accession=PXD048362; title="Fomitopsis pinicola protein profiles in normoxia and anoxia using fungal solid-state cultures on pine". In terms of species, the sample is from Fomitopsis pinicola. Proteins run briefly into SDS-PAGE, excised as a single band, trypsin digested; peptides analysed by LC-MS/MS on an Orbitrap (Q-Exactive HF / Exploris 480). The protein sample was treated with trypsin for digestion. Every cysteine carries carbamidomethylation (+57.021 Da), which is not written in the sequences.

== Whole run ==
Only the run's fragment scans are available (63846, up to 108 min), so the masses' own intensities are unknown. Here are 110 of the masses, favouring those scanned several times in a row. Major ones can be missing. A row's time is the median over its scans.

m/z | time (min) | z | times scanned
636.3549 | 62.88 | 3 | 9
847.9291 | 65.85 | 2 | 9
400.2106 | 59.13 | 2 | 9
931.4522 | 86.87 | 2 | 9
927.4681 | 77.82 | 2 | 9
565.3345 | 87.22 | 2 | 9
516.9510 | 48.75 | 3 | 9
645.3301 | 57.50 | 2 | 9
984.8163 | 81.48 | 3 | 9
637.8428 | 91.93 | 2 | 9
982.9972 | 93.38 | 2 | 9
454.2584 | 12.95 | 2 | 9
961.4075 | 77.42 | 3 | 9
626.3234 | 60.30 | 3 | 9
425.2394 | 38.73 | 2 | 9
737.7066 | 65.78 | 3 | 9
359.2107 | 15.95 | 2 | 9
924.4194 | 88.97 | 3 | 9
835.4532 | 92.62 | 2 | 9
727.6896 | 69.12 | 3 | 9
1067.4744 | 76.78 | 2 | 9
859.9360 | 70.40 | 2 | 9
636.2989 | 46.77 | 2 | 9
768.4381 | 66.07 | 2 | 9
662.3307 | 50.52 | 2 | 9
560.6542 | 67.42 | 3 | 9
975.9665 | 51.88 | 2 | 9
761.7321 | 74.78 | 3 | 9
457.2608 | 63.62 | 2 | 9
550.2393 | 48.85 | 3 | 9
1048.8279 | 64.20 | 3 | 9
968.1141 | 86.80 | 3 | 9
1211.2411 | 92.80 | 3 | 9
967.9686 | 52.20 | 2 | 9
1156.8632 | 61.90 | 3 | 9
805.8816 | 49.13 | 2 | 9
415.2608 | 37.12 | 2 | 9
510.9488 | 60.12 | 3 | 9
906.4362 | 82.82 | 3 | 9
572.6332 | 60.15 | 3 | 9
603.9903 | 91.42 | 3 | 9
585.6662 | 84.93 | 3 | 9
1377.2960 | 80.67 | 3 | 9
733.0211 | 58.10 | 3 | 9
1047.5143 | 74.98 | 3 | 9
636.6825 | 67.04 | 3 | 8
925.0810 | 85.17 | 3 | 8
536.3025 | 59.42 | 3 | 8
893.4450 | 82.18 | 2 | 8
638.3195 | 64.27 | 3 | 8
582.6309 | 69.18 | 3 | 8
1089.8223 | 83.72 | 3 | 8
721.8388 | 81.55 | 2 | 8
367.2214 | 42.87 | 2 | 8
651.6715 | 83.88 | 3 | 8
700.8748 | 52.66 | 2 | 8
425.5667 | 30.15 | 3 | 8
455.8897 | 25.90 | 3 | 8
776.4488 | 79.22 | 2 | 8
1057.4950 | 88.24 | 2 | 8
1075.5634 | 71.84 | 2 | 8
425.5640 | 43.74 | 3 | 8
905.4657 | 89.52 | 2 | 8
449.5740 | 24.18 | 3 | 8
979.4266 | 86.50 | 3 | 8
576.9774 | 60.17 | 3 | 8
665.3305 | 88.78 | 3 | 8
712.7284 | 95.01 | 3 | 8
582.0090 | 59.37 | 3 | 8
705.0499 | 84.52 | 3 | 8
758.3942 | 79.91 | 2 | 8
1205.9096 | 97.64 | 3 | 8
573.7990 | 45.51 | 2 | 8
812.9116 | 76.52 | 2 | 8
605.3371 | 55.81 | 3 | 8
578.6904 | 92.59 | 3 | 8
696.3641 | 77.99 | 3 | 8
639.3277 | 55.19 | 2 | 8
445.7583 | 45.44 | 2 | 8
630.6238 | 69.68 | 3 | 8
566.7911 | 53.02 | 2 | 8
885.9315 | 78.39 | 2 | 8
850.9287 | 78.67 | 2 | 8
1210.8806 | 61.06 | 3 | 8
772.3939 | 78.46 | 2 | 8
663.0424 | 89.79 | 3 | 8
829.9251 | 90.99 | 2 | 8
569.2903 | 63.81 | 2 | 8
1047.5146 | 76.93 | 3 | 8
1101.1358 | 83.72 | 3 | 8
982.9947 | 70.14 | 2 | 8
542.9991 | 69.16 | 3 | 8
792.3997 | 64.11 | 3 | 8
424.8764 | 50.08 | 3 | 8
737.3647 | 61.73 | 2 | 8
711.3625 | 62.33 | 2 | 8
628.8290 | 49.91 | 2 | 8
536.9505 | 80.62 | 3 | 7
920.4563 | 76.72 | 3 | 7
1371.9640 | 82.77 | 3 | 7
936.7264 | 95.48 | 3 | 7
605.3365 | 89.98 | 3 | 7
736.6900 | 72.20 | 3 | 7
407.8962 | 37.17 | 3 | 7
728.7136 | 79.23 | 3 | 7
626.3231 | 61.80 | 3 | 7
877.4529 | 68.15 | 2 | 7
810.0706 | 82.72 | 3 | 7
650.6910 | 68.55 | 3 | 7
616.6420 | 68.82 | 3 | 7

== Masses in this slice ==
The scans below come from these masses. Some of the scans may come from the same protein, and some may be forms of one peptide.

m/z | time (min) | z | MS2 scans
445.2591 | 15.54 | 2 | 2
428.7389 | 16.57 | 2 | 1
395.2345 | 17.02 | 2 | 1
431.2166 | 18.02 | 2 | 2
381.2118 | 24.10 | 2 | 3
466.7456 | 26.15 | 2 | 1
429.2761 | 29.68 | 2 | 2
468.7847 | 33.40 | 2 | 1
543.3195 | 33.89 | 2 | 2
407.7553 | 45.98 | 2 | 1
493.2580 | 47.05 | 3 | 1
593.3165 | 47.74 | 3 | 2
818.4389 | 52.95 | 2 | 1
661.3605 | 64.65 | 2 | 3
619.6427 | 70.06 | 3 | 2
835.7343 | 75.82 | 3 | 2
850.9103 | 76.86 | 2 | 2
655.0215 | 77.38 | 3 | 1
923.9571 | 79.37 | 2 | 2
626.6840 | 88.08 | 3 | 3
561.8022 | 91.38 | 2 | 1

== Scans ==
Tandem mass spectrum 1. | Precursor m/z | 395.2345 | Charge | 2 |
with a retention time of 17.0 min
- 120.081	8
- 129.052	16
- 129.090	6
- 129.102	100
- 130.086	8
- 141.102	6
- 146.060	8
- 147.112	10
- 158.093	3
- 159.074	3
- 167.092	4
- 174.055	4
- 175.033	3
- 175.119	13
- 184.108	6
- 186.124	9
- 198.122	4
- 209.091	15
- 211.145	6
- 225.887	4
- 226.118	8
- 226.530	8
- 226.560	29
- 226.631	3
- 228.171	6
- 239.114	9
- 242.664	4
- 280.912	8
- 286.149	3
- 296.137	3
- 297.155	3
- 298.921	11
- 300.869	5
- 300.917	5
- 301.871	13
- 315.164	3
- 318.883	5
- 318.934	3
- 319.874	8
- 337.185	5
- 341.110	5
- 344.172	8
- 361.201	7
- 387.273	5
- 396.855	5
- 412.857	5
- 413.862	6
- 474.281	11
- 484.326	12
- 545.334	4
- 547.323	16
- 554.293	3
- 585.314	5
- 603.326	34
Leading candidate: no reliable match

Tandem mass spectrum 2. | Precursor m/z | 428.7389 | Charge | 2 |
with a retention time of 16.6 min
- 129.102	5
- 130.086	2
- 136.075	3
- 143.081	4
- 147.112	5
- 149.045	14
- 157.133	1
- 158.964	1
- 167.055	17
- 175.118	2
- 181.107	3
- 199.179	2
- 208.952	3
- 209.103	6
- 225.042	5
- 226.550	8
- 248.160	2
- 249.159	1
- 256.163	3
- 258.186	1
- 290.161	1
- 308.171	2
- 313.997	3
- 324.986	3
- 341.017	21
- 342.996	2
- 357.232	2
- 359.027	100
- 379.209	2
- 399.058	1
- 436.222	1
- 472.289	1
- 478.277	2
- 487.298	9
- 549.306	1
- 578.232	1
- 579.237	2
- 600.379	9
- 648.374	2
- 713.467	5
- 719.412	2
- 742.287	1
Leading candidate: HAVLGMTK, good, 90%
Peak annotations: 129.102 = y1-H2O, 130.086 = y1-NH3, 147.112 = y1, 181.107 = a2, 209.103 = b2, 248.160 = y2, 290.161 = b3-H2O, 308.171 = b3, 436.222 = y4, 478.277 = b5, 549.306 = y5, 648.374 = y6, 719.412 = y7

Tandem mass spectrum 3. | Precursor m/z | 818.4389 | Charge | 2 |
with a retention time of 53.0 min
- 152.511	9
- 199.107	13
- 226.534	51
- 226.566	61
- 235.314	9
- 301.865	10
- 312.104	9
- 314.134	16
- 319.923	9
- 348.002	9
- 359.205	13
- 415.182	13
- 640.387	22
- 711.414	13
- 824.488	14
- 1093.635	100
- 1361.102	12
Leading candidate: GAPTDTPATIAPLAPSR, good, 90%
Peak annotations: 199.107 = internal PT, 314.134 = internal PTD, 359.205 = y3, 415.182 = internal PTDT, 640.387 = y6, 711.414 = y7, 824.488 = y8, 1093.635 = y11

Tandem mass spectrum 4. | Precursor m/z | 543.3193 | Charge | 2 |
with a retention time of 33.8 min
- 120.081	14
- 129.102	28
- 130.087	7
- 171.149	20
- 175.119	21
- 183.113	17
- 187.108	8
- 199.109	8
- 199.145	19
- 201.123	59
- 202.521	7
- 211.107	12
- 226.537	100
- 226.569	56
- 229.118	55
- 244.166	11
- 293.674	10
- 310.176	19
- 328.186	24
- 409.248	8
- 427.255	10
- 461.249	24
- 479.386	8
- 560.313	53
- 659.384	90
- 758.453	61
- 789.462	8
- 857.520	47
Leading candidate: EVVVVVTGQR, firm, 99%
Peak annotations: 171.149 = internal VV-CO, 175.119 = y1, 199.145 = internal VV, 201.123 = a2, 211.107 = b2-H2O, 229.118 = b2, 310.176 = b3-H2O, 328.186 = b3, 409.248 = b4-H2O, 427.255 = b4, 461.249 = y4, 560.313 = y5, 659.384 = y6, 758.453 = y7, 857.520 = y8

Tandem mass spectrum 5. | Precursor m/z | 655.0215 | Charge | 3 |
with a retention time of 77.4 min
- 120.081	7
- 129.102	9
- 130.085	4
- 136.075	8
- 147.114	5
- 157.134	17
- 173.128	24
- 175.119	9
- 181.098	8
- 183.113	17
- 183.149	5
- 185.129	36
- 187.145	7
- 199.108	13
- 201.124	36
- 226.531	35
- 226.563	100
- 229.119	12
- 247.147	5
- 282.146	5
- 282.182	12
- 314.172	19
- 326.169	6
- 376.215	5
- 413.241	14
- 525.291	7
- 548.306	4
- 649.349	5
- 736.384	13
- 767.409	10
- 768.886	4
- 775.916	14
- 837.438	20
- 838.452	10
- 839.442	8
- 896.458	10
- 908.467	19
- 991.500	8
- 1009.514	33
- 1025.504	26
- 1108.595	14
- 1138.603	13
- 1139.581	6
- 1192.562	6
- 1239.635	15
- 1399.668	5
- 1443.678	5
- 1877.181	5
Leading candidate: LAEVPTITIEEIEAHAAR, firm, 99%
Peak annotations: 157.134 = a2, 175.119 = y1, 185.129 = b2, 314.172 = b3, 326.169 = internal EVP, 413.241 = b4, 525.291 = y5, 649.349 = prec-NH3^3, 775.916 = y14^2, 896.458 = y8, 1025.504 = y9, 1239.635 = y11

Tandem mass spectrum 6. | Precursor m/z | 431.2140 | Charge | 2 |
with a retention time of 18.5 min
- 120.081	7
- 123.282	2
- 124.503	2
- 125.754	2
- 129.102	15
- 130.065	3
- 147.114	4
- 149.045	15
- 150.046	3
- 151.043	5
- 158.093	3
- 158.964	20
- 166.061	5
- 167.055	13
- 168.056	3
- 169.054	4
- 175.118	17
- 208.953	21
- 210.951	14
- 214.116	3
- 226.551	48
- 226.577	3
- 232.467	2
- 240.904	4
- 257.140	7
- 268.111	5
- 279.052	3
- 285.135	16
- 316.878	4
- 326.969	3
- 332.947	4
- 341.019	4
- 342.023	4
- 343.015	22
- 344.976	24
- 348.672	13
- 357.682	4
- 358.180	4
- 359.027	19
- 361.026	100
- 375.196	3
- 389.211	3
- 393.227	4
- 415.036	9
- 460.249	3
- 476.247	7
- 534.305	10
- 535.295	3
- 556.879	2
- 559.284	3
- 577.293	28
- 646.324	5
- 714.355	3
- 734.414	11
Leading candidate: FHDTVSR, speculative, 30%
Peak annotations: 120.081 = immonium F, 158.093 = y1-NH3, 175.118 = y1, 257.140 = a2, 285.135 = b2, 348.672 = y6-H2O^2, 357.682 = y6^2, 559.284 = y5-H2O, 577.293 = y5, 714.355 = y6

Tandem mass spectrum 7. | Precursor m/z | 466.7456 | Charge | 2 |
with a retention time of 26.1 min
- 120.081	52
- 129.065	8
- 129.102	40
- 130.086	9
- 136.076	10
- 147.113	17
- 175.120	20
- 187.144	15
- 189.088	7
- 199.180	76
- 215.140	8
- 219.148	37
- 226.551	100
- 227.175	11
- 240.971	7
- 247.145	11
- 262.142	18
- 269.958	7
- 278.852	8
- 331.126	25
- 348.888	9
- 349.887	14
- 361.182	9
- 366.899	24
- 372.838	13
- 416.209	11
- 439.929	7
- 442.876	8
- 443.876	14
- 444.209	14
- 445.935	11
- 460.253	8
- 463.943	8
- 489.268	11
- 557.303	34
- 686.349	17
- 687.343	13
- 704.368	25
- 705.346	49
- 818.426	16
Leading candidate: FVEPVEGR, firm, 98%
Peak annotations: 120.081 = immonium F, 175.120 = y1, 219.148 = a2, 247.145 = b2, 361.182 = y3, 460.253 = y4, 557.303 = y5, 686.349 = y6

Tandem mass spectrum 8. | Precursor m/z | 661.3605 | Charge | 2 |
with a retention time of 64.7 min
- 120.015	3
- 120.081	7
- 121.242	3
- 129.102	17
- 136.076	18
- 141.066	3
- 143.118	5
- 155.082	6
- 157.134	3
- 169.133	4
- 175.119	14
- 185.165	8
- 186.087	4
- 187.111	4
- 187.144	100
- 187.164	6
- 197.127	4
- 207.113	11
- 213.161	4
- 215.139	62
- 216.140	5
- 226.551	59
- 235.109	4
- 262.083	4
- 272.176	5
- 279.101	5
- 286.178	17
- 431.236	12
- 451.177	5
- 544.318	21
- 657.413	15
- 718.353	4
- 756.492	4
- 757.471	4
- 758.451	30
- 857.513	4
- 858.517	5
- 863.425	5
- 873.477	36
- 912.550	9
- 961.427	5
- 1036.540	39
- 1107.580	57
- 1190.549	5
Leading candidate: TLAYDTILANAR, firm, 99%
Peak annotations: 136.076 = immonium Y, 175.119 = y1, 186.087 = internal AN, 187.144 = a2, 197.127 = b2-H2O, 207.113 = internal AY-CO, 215.139 = b2, 216.140 = b2 13C, 235.109 = internal AY, 286.178 = b3, 431.236 = y4, 544.318 = y5, 657.413 = y6, 758.451 = y7, 873.477 = y8, 1036.540 = y9, 1107.580 = y10

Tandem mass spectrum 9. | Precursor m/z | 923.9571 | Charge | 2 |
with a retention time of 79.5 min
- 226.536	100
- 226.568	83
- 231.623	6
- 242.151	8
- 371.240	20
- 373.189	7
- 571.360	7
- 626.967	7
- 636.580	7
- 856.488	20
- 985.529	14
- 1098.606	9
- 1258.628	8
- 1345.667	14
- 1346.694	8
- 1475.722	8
Leading candidate: ALGMESCLEGIDSIPVR, firm, 99%
Peak annotations: 242.151 = b3, 371.240 = y3, 373.189 = b4, 571.360 = y5, 856.488 = y8, 985.529 = y9, 1098.606 = y10, 1258.628 = y11, 1345.667 = y12

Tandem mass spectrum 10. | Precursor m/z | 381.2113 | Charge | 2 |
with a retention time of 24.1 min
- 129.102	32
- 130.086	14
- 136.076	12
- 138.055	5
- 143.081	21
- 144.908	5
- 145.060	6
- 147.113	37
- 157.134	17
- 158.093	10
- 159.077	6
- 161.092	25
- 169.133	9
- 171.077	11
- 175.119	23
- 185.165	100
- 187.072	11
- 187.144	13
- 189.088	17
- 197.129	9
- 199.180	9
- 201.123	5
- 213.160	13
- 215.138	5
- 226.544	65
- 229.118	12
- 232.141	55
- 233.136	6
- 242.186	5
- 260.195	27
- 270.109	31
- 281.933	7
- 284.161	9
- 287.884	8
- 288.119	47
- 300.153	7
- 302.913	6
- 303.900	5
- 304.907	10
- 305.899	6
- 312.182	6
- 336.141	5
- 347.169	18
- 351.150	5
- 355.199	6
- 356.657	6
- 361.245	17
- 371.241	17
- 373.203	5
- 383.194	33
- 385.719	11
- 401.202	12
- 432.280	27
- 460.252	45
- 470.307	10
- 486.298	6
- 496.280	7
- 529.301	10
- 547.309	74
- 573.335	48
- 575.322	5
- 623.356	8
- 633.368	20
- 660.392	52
Leading candidate: STLLDGR, firm, 98%
Peak annotations: 158.093 = y1-NH3, 161.092 = a2, 171.077 = b2-H2O, 175.119 = y1, 189.088 = b2, 232.141 = y2, 284.161 = b3-H2O, 347.169 = y3, 460.252 = y4, 573.335 = y5

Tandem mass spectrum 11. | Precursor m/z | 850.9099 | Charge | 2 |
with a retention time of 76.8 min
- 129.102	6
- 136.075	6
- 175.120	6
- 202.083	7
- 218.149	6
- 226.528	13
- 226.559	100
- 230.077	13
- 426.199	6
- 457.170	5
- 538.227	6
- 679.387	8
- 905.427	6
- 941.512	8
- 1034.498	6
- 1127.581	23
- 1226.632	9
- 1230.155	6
Leading candidate: DNTGSVGEYVANYIAK, good, 90%
Peak annotations: 129.102 = y1-H2O, 136.075 = immonium Y, 202.083 = a2, 218.149 = y2, 230.077 = b2, 457.170 = b5-H2O, 679.387 = y6, 941.512 = y8, 1127.581 = y10, 1226.632 = y11

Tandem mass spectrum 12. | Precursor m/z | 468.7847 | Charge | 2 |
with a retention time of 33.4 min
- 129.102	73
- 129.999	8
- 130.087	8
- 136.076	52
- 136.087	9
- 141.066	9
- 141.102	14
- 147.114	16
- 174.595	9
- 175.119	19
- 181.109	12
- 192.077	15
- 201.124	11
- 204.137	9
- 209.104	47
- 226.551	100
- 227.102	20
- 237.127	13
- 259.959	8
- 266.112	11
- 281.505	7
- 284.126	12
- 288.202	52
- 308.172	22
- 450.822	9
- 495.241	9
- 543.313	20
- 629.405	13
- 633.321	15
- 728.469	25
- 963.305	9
Leading candidate: AHVLIDIR, fair, 65%
Peak annotations: 175.119 = y1, 181.109 = a2, 209.104 = b2, 288.202 = y2, 308.172 = b3, 629.405 = y5, 728.469 = y6

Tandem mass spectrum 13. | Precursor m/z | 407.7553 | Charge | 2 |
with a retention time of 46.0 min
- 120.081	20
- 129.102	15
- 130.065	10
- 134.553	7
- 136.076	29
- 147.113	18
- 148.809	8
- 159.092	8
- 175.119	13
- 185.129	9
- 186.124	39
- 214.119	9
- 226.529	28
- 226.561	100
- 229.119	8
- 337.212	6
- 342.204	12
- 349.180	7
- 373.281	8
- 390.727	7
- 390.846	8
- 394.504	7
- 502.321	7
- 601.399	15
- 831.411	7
Leading candidate: NVVELLK, good, 95%
Peak annotations: 129.102 = y1-H2O, 147.113 = y1, 186.124 = a2, 214.119 = b2, 342.204 = internal VEL, 373.281 = y3, 502.321 = y4, 601.399 = y5

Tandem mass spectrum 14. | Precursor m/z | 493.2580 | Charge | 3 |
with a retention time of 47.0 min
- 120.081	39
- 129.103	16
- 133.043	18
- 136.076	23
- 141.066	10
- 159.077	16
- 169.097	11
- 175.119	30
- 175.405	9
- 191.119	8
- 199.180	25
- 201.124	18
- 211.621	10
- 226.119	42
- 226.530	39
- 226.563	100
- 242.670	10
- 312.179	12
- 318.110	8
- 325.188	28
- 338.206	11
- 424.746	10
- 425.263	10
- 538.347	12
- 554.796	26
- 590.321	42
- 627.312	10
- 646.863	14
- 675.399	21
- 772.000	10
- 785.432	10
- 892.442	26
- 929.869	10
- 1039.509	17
Leading candidate: not identified

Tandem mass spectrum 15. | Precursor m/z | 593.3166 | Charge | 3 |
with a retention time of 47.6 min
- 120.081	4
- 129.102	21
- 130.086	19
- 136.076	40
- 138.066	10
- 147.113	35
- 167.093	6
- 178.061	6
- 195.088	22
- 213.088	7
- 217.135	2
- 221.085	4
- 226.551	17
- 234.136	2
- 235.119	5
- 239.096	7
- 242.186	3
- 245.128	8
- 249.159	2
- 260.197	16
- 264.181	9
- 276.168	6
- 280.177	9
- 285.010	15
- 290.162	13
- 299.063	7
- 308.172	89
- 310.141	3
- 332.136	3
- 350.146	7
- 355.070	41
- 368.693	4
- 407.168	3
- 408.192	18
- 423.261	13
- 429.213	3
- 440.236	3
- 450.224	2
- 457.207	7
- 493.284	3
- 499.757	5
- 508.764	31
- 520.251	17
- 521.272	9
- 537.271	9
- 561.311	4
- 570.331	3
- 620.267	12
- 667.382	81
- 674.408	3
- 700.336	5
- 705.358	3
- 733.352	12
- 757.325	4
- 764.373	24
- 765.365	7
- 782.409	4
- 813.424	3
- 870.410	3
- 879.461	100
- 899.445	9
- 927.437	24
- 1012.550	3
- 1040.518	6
Leading candidate: GHGPVLLYQIATHDTR, good, 90%
Peak annotations: 136.076 = immonium Y, 167.093 = a2, 195.088 = b2, 276.168 = y2, 561.311 = b6, 674.408 = b7, 700.336 = y6, 813.424 = y7

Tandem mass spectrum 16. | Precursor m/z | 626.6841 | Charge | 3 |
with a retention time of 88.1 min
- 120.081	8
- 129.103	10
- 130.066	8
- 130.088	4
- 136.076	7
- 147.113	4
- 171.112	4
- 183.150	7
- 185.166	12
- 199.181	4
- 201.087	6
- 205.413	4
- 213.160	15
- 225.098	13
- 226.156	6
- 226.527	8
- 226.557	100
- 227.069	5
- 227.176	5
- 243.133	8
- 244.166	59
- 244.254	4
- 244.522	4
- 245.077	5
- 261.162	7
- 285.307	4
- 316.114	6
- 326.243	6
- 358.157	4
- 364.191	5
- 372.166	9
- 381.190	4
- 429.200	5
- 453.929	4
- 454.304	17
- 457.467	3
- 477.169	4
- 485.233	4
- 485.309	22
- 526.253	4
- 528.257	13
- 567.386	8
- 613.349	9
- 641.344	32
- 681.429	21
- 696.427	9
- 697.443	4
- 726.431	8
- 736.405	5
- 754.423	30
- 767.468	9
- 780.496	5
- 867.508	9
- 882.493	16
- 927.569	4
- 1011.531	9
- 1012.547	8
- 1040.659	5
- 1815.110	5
Leading candidate: SHFVGLLLEDAELPIPK, firm, 99%
Peak annotations: 120.081 = immonium F, 129.103 = y1-H2O, 130.088 = y1-NH3, 147.113 = y1, 171.112 = internal GL, 199.181 = internal LL-CO, 201.087 = internal AE, 225.098 = b2, 226.156 = y2-H2O, 227.176 = internal LL, 243.133 = internal LE, 244.166 = y2, 245.077 = internal ED, 316.114 = internal EDA, 372.166 = b3, 429.200 = internal LEDA, 454.304 = y4, 528.257 = b5, 567.386 = y5, 613.349 = a6, 641.344 = b6, 696.427 = y6, 726.431 = a7, 736.405 = b7-H2O, 754.423 = b7, 767.468 = y7, 867.508 = b8, 882.493 = y8, 1011.531 = y9

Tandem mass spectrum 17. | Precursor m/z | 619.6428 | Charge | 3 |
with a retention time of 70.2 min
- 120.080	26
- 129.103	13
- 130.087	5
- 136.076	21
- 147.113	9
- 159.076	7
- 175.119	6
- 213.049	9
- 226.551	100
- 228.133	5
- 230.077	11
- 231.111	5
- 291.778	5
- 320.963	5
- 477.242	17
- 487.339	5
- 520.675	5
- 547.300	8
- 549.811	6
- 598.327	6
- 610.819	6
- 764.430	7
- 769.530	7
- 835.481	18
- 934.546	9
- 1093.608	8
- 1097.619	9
Against scan 11, the neutral mass is about 156.10 Da heavier. Recurring here: that scan's b2. Shifted by that mass: scan 11's y6 to 835.481 (y7 here), y8 to 1097.619 (y9 here).
Leading candidate: DNTGSVGEYVANYIAKR, good, 90%
Peak annotations: 136.076 = immonium Y, 175.119 = y1, 213.049 = b2-NH3, 230.077 = b2, 487.339 = y4, 764.430 = y6, 835.481 = y7, 934.546 = y8, 1097.619 = y9

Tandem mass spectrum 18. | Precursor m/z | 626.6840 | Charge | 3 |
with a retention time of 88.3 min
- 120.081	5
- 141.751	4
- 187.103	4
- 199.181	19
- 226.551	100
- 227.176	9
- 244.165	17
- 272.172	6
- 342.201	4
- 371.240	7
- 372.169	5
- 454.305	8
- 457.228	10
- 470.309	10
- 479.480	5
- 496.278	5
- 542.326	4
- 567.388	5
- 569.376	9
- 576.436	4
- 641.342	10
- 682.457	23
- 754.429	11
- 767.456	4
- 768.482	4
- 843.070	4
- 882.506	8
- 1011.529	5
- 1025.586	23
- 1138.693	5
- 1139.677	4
The same precursor as scan 16 and at about the same time. Shared peaks include scan 16's b6, b7, y2, y4, y5, y7, y8 and y9.
Leading candidate: SHFVGLLLEDAELPIPK, firm, 99%
Peak annotations: 120.081 = immonium F, 244.165 = y2, 372.169 = b3, 454.305 = y4, 567.388 = y5, 641.342 = b6, 754.429 = b7, 767.456 = y7, 882.506 = y8, 1011.529 = y9

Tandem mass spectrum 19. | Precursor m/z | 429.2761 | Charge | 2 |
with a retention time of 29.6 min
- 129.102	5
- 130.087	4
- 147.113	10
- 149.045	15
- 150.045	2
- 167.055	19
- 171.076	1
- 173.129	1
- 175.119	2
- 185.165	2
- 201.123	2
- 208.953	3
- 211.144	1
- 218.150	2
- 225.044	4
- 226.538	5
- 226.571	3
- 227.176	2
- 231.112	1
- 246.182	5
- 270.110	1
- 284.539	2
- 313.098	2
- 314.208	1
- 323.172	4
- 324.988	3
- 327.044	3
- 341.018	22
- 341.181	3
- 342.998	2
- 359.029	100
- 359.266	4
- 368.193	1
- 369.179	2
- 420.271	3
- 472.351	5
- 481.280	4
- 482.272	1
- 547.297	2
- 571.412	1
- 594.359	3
Leading candidate: QGTVILVK, firm, 99%
Peak annotations: 129.102 = y1-H2O, 130.087 = y1-NH3, 147.113 = y1, 246.182 = y2, 270.110 = b3-NH3, 359.266 = y3, 368.193 = b4-H2O, 369.179 = b4-NH3, 420.271 = prec-H2O^2, 472.351 = y4, 481.280 = b5-H2O, 594.359 = b6-H2O

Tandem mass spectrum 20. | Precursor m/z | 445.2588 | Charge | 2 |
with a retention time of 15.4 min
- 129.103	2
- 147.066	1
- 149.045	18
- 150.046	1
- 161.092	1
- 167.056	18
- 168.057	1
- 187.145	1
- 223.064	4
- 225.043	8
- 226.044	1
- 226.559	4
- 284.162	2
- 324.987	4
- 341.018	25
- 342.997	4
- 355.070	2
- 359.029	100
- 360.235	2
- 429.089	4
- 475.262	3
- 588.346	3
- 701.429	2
Compared with scan 10, the neutral mass is about 128.10 Da heavier. Shifted by that mass: scan 10's y2 to 360.235 (y3 here), y3 to 475.262 (y4 here), y4 to 588.346 (y5 here), y5 to 701.429 (y6 here).
Leading candidate: STLLDGRK, good, 90%
Peak annotations: 129.103 = y1-H2O, 161.092 = a2, 284.162 = b3-H2O, 360.235 = y3, 475.262 = y4, 588.346 = y5, 701.429 = y6

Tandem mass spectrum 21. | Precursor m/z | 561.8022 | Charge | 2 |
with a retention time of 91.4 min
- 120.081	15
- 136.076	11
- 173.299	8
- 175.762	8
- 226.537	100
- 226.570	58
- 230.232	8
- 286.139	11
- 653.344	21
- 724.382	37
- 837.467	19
Leading candidate: ADVIALFMSR, tentative, 45%; or ADVLALFMSR, tentative, 45%
Leucine and isoleucine cannot be told apart here.
Peak annotations (top candidate): 120.081 = immonium F, 286.139 = b3, 653.344 = y5, 724.382 = y6, 837.467 = y7

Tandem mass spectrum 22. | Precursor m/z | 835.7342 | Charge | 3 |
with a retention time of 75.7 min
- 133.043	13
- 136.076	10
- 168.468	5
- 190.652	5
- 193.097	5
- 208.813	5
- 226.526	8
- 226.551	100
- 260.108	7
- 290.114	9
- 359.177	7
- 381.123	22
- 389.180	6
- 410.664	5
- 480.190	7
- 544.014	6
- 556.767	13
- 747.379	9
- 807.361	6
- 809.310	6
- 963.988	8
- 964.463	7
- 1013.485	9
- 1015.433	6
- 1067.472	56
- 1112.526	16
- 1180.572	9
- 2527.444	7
Leading candidate: GYCVVLDGQPVHIPYPEGYEGR, good, 90%
Peak annotations: 133.043 = immonium C(cam), 136.076 = immonium Y, 193.097 = a2, 381.123 = b3, 480.190 = b4, 807.361 = b7, 963.988 = y17^2, 1013.485 = y18^2, 1067.472 = y9, 1180.572 = y10

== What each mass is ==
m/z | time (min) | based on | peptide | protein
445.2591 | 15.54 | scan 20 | STLLDGRK | NAD-binding protein (S8FFT7)
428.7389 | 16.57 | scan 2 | HAVLGMTK | NAD-binding protein (S8FFT7)
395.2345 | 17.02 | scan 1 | unassigned | -
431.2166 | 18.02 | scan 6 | FHDTVSR (only a guess) | Multidrug resistance-associated ABC transporter (S8FL88), if the peptide is right
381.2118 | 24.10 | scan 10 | STLLDGR | NAD-binding protein (S8FFT7)
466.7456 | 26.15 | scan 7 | FVEPVEGR | Multidrug resistance-associated ABC transporter (S8FL88)
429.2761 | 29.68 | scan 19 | QGTVILVK | Squalene monooxygenase (S8EYN8)
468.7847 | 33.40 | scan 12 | AHVLIDIR (uncertain) | Insulin-degrading enzyme (S8E2K7), if the peptide is right
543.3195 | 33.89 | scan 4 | EVVVVVTGQR | Glucosamine-6-phosphate isomerase (S8E2D5)
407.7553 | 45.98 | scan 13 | NVVELLK | tRNA ligase (S8ESC6)
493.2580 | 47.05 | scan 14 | unassigned | -
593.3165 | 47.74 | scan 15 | GHGPVLLYQIATHDTR | Squalene monooxygenase (S8EYN8)
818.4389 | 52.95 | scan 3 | GAPTDTPATIAPLAPSR | Microtubule binding protein (S8DQH4)
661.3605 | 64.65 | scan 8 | TLAYDTILANAR | Glucosamine-6-phosphate isomerase (S8E2D5)
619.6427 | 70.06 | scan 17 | DNTGSVGEYVANYIAKR | Glucosamine-6-phosphate isomerase (S8E2D5)
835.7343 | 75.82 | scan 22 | GYCVVLDGQPVHIPYPEGYEGR | Squalene monooxygenase (S8EYN8)
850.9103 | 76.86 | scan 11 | DNTGSVGEYVANYIAK | Glucosamine-6-phosphate isomerase (S8E2D5)
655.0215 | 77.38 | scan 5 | LAEVPTITIEEIEAHAAR | Insulin-degrading enzyme (S8E2K7)
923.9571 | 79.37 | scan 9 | ALGMESCLEGIDSIPVR | Squalene monooxygenase (S8EYN8)
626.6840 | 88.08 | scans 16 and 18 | SHFVGLLLEDAELPIPK | Squalene monooxygenase (S8EYN8)
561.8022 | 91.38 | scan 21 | ADVIALFMSR (I or L uncertain) | Insulin-degrading enzyme (S8E2K7)

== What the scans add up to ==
- Scans 2, 10 and 20: 3 peptides of NAD-binding protein (FOMPIDRAFT_1023878, S8FFT7, Fomitopsis schrenkii). These scans cover residues 160-175 of its 250 residues.
- Scans 4, 8, 11 and 17: 4 peptides of Glucosamine-6-phosphate isomerase (FOMPIDRAFT_1031964, S8E2D5, Fomitopsis schrenkii). These scans cover residues 7-23, 161-172 and 198-207 of its 286 residues.
- Scans 5 and 21: 2 peptides of Insulin-degrading enzyme (FOMPIDRAFT_70874, S8E2K7, Fomitopsis schrenkii). These scans cover residues 676-693 and 909-918 of its 1063 residues. Scan 12 may belong here too.
- Scans 9, 15, 16, 18, 19 and 22: 5 peptides of Squalene monooxygenase (FOMPIDRAFT_1152955, S8EYN8, Fomitopsis schrenkii). These scans cover residues 63-101 and 193-233 of its 478 residues.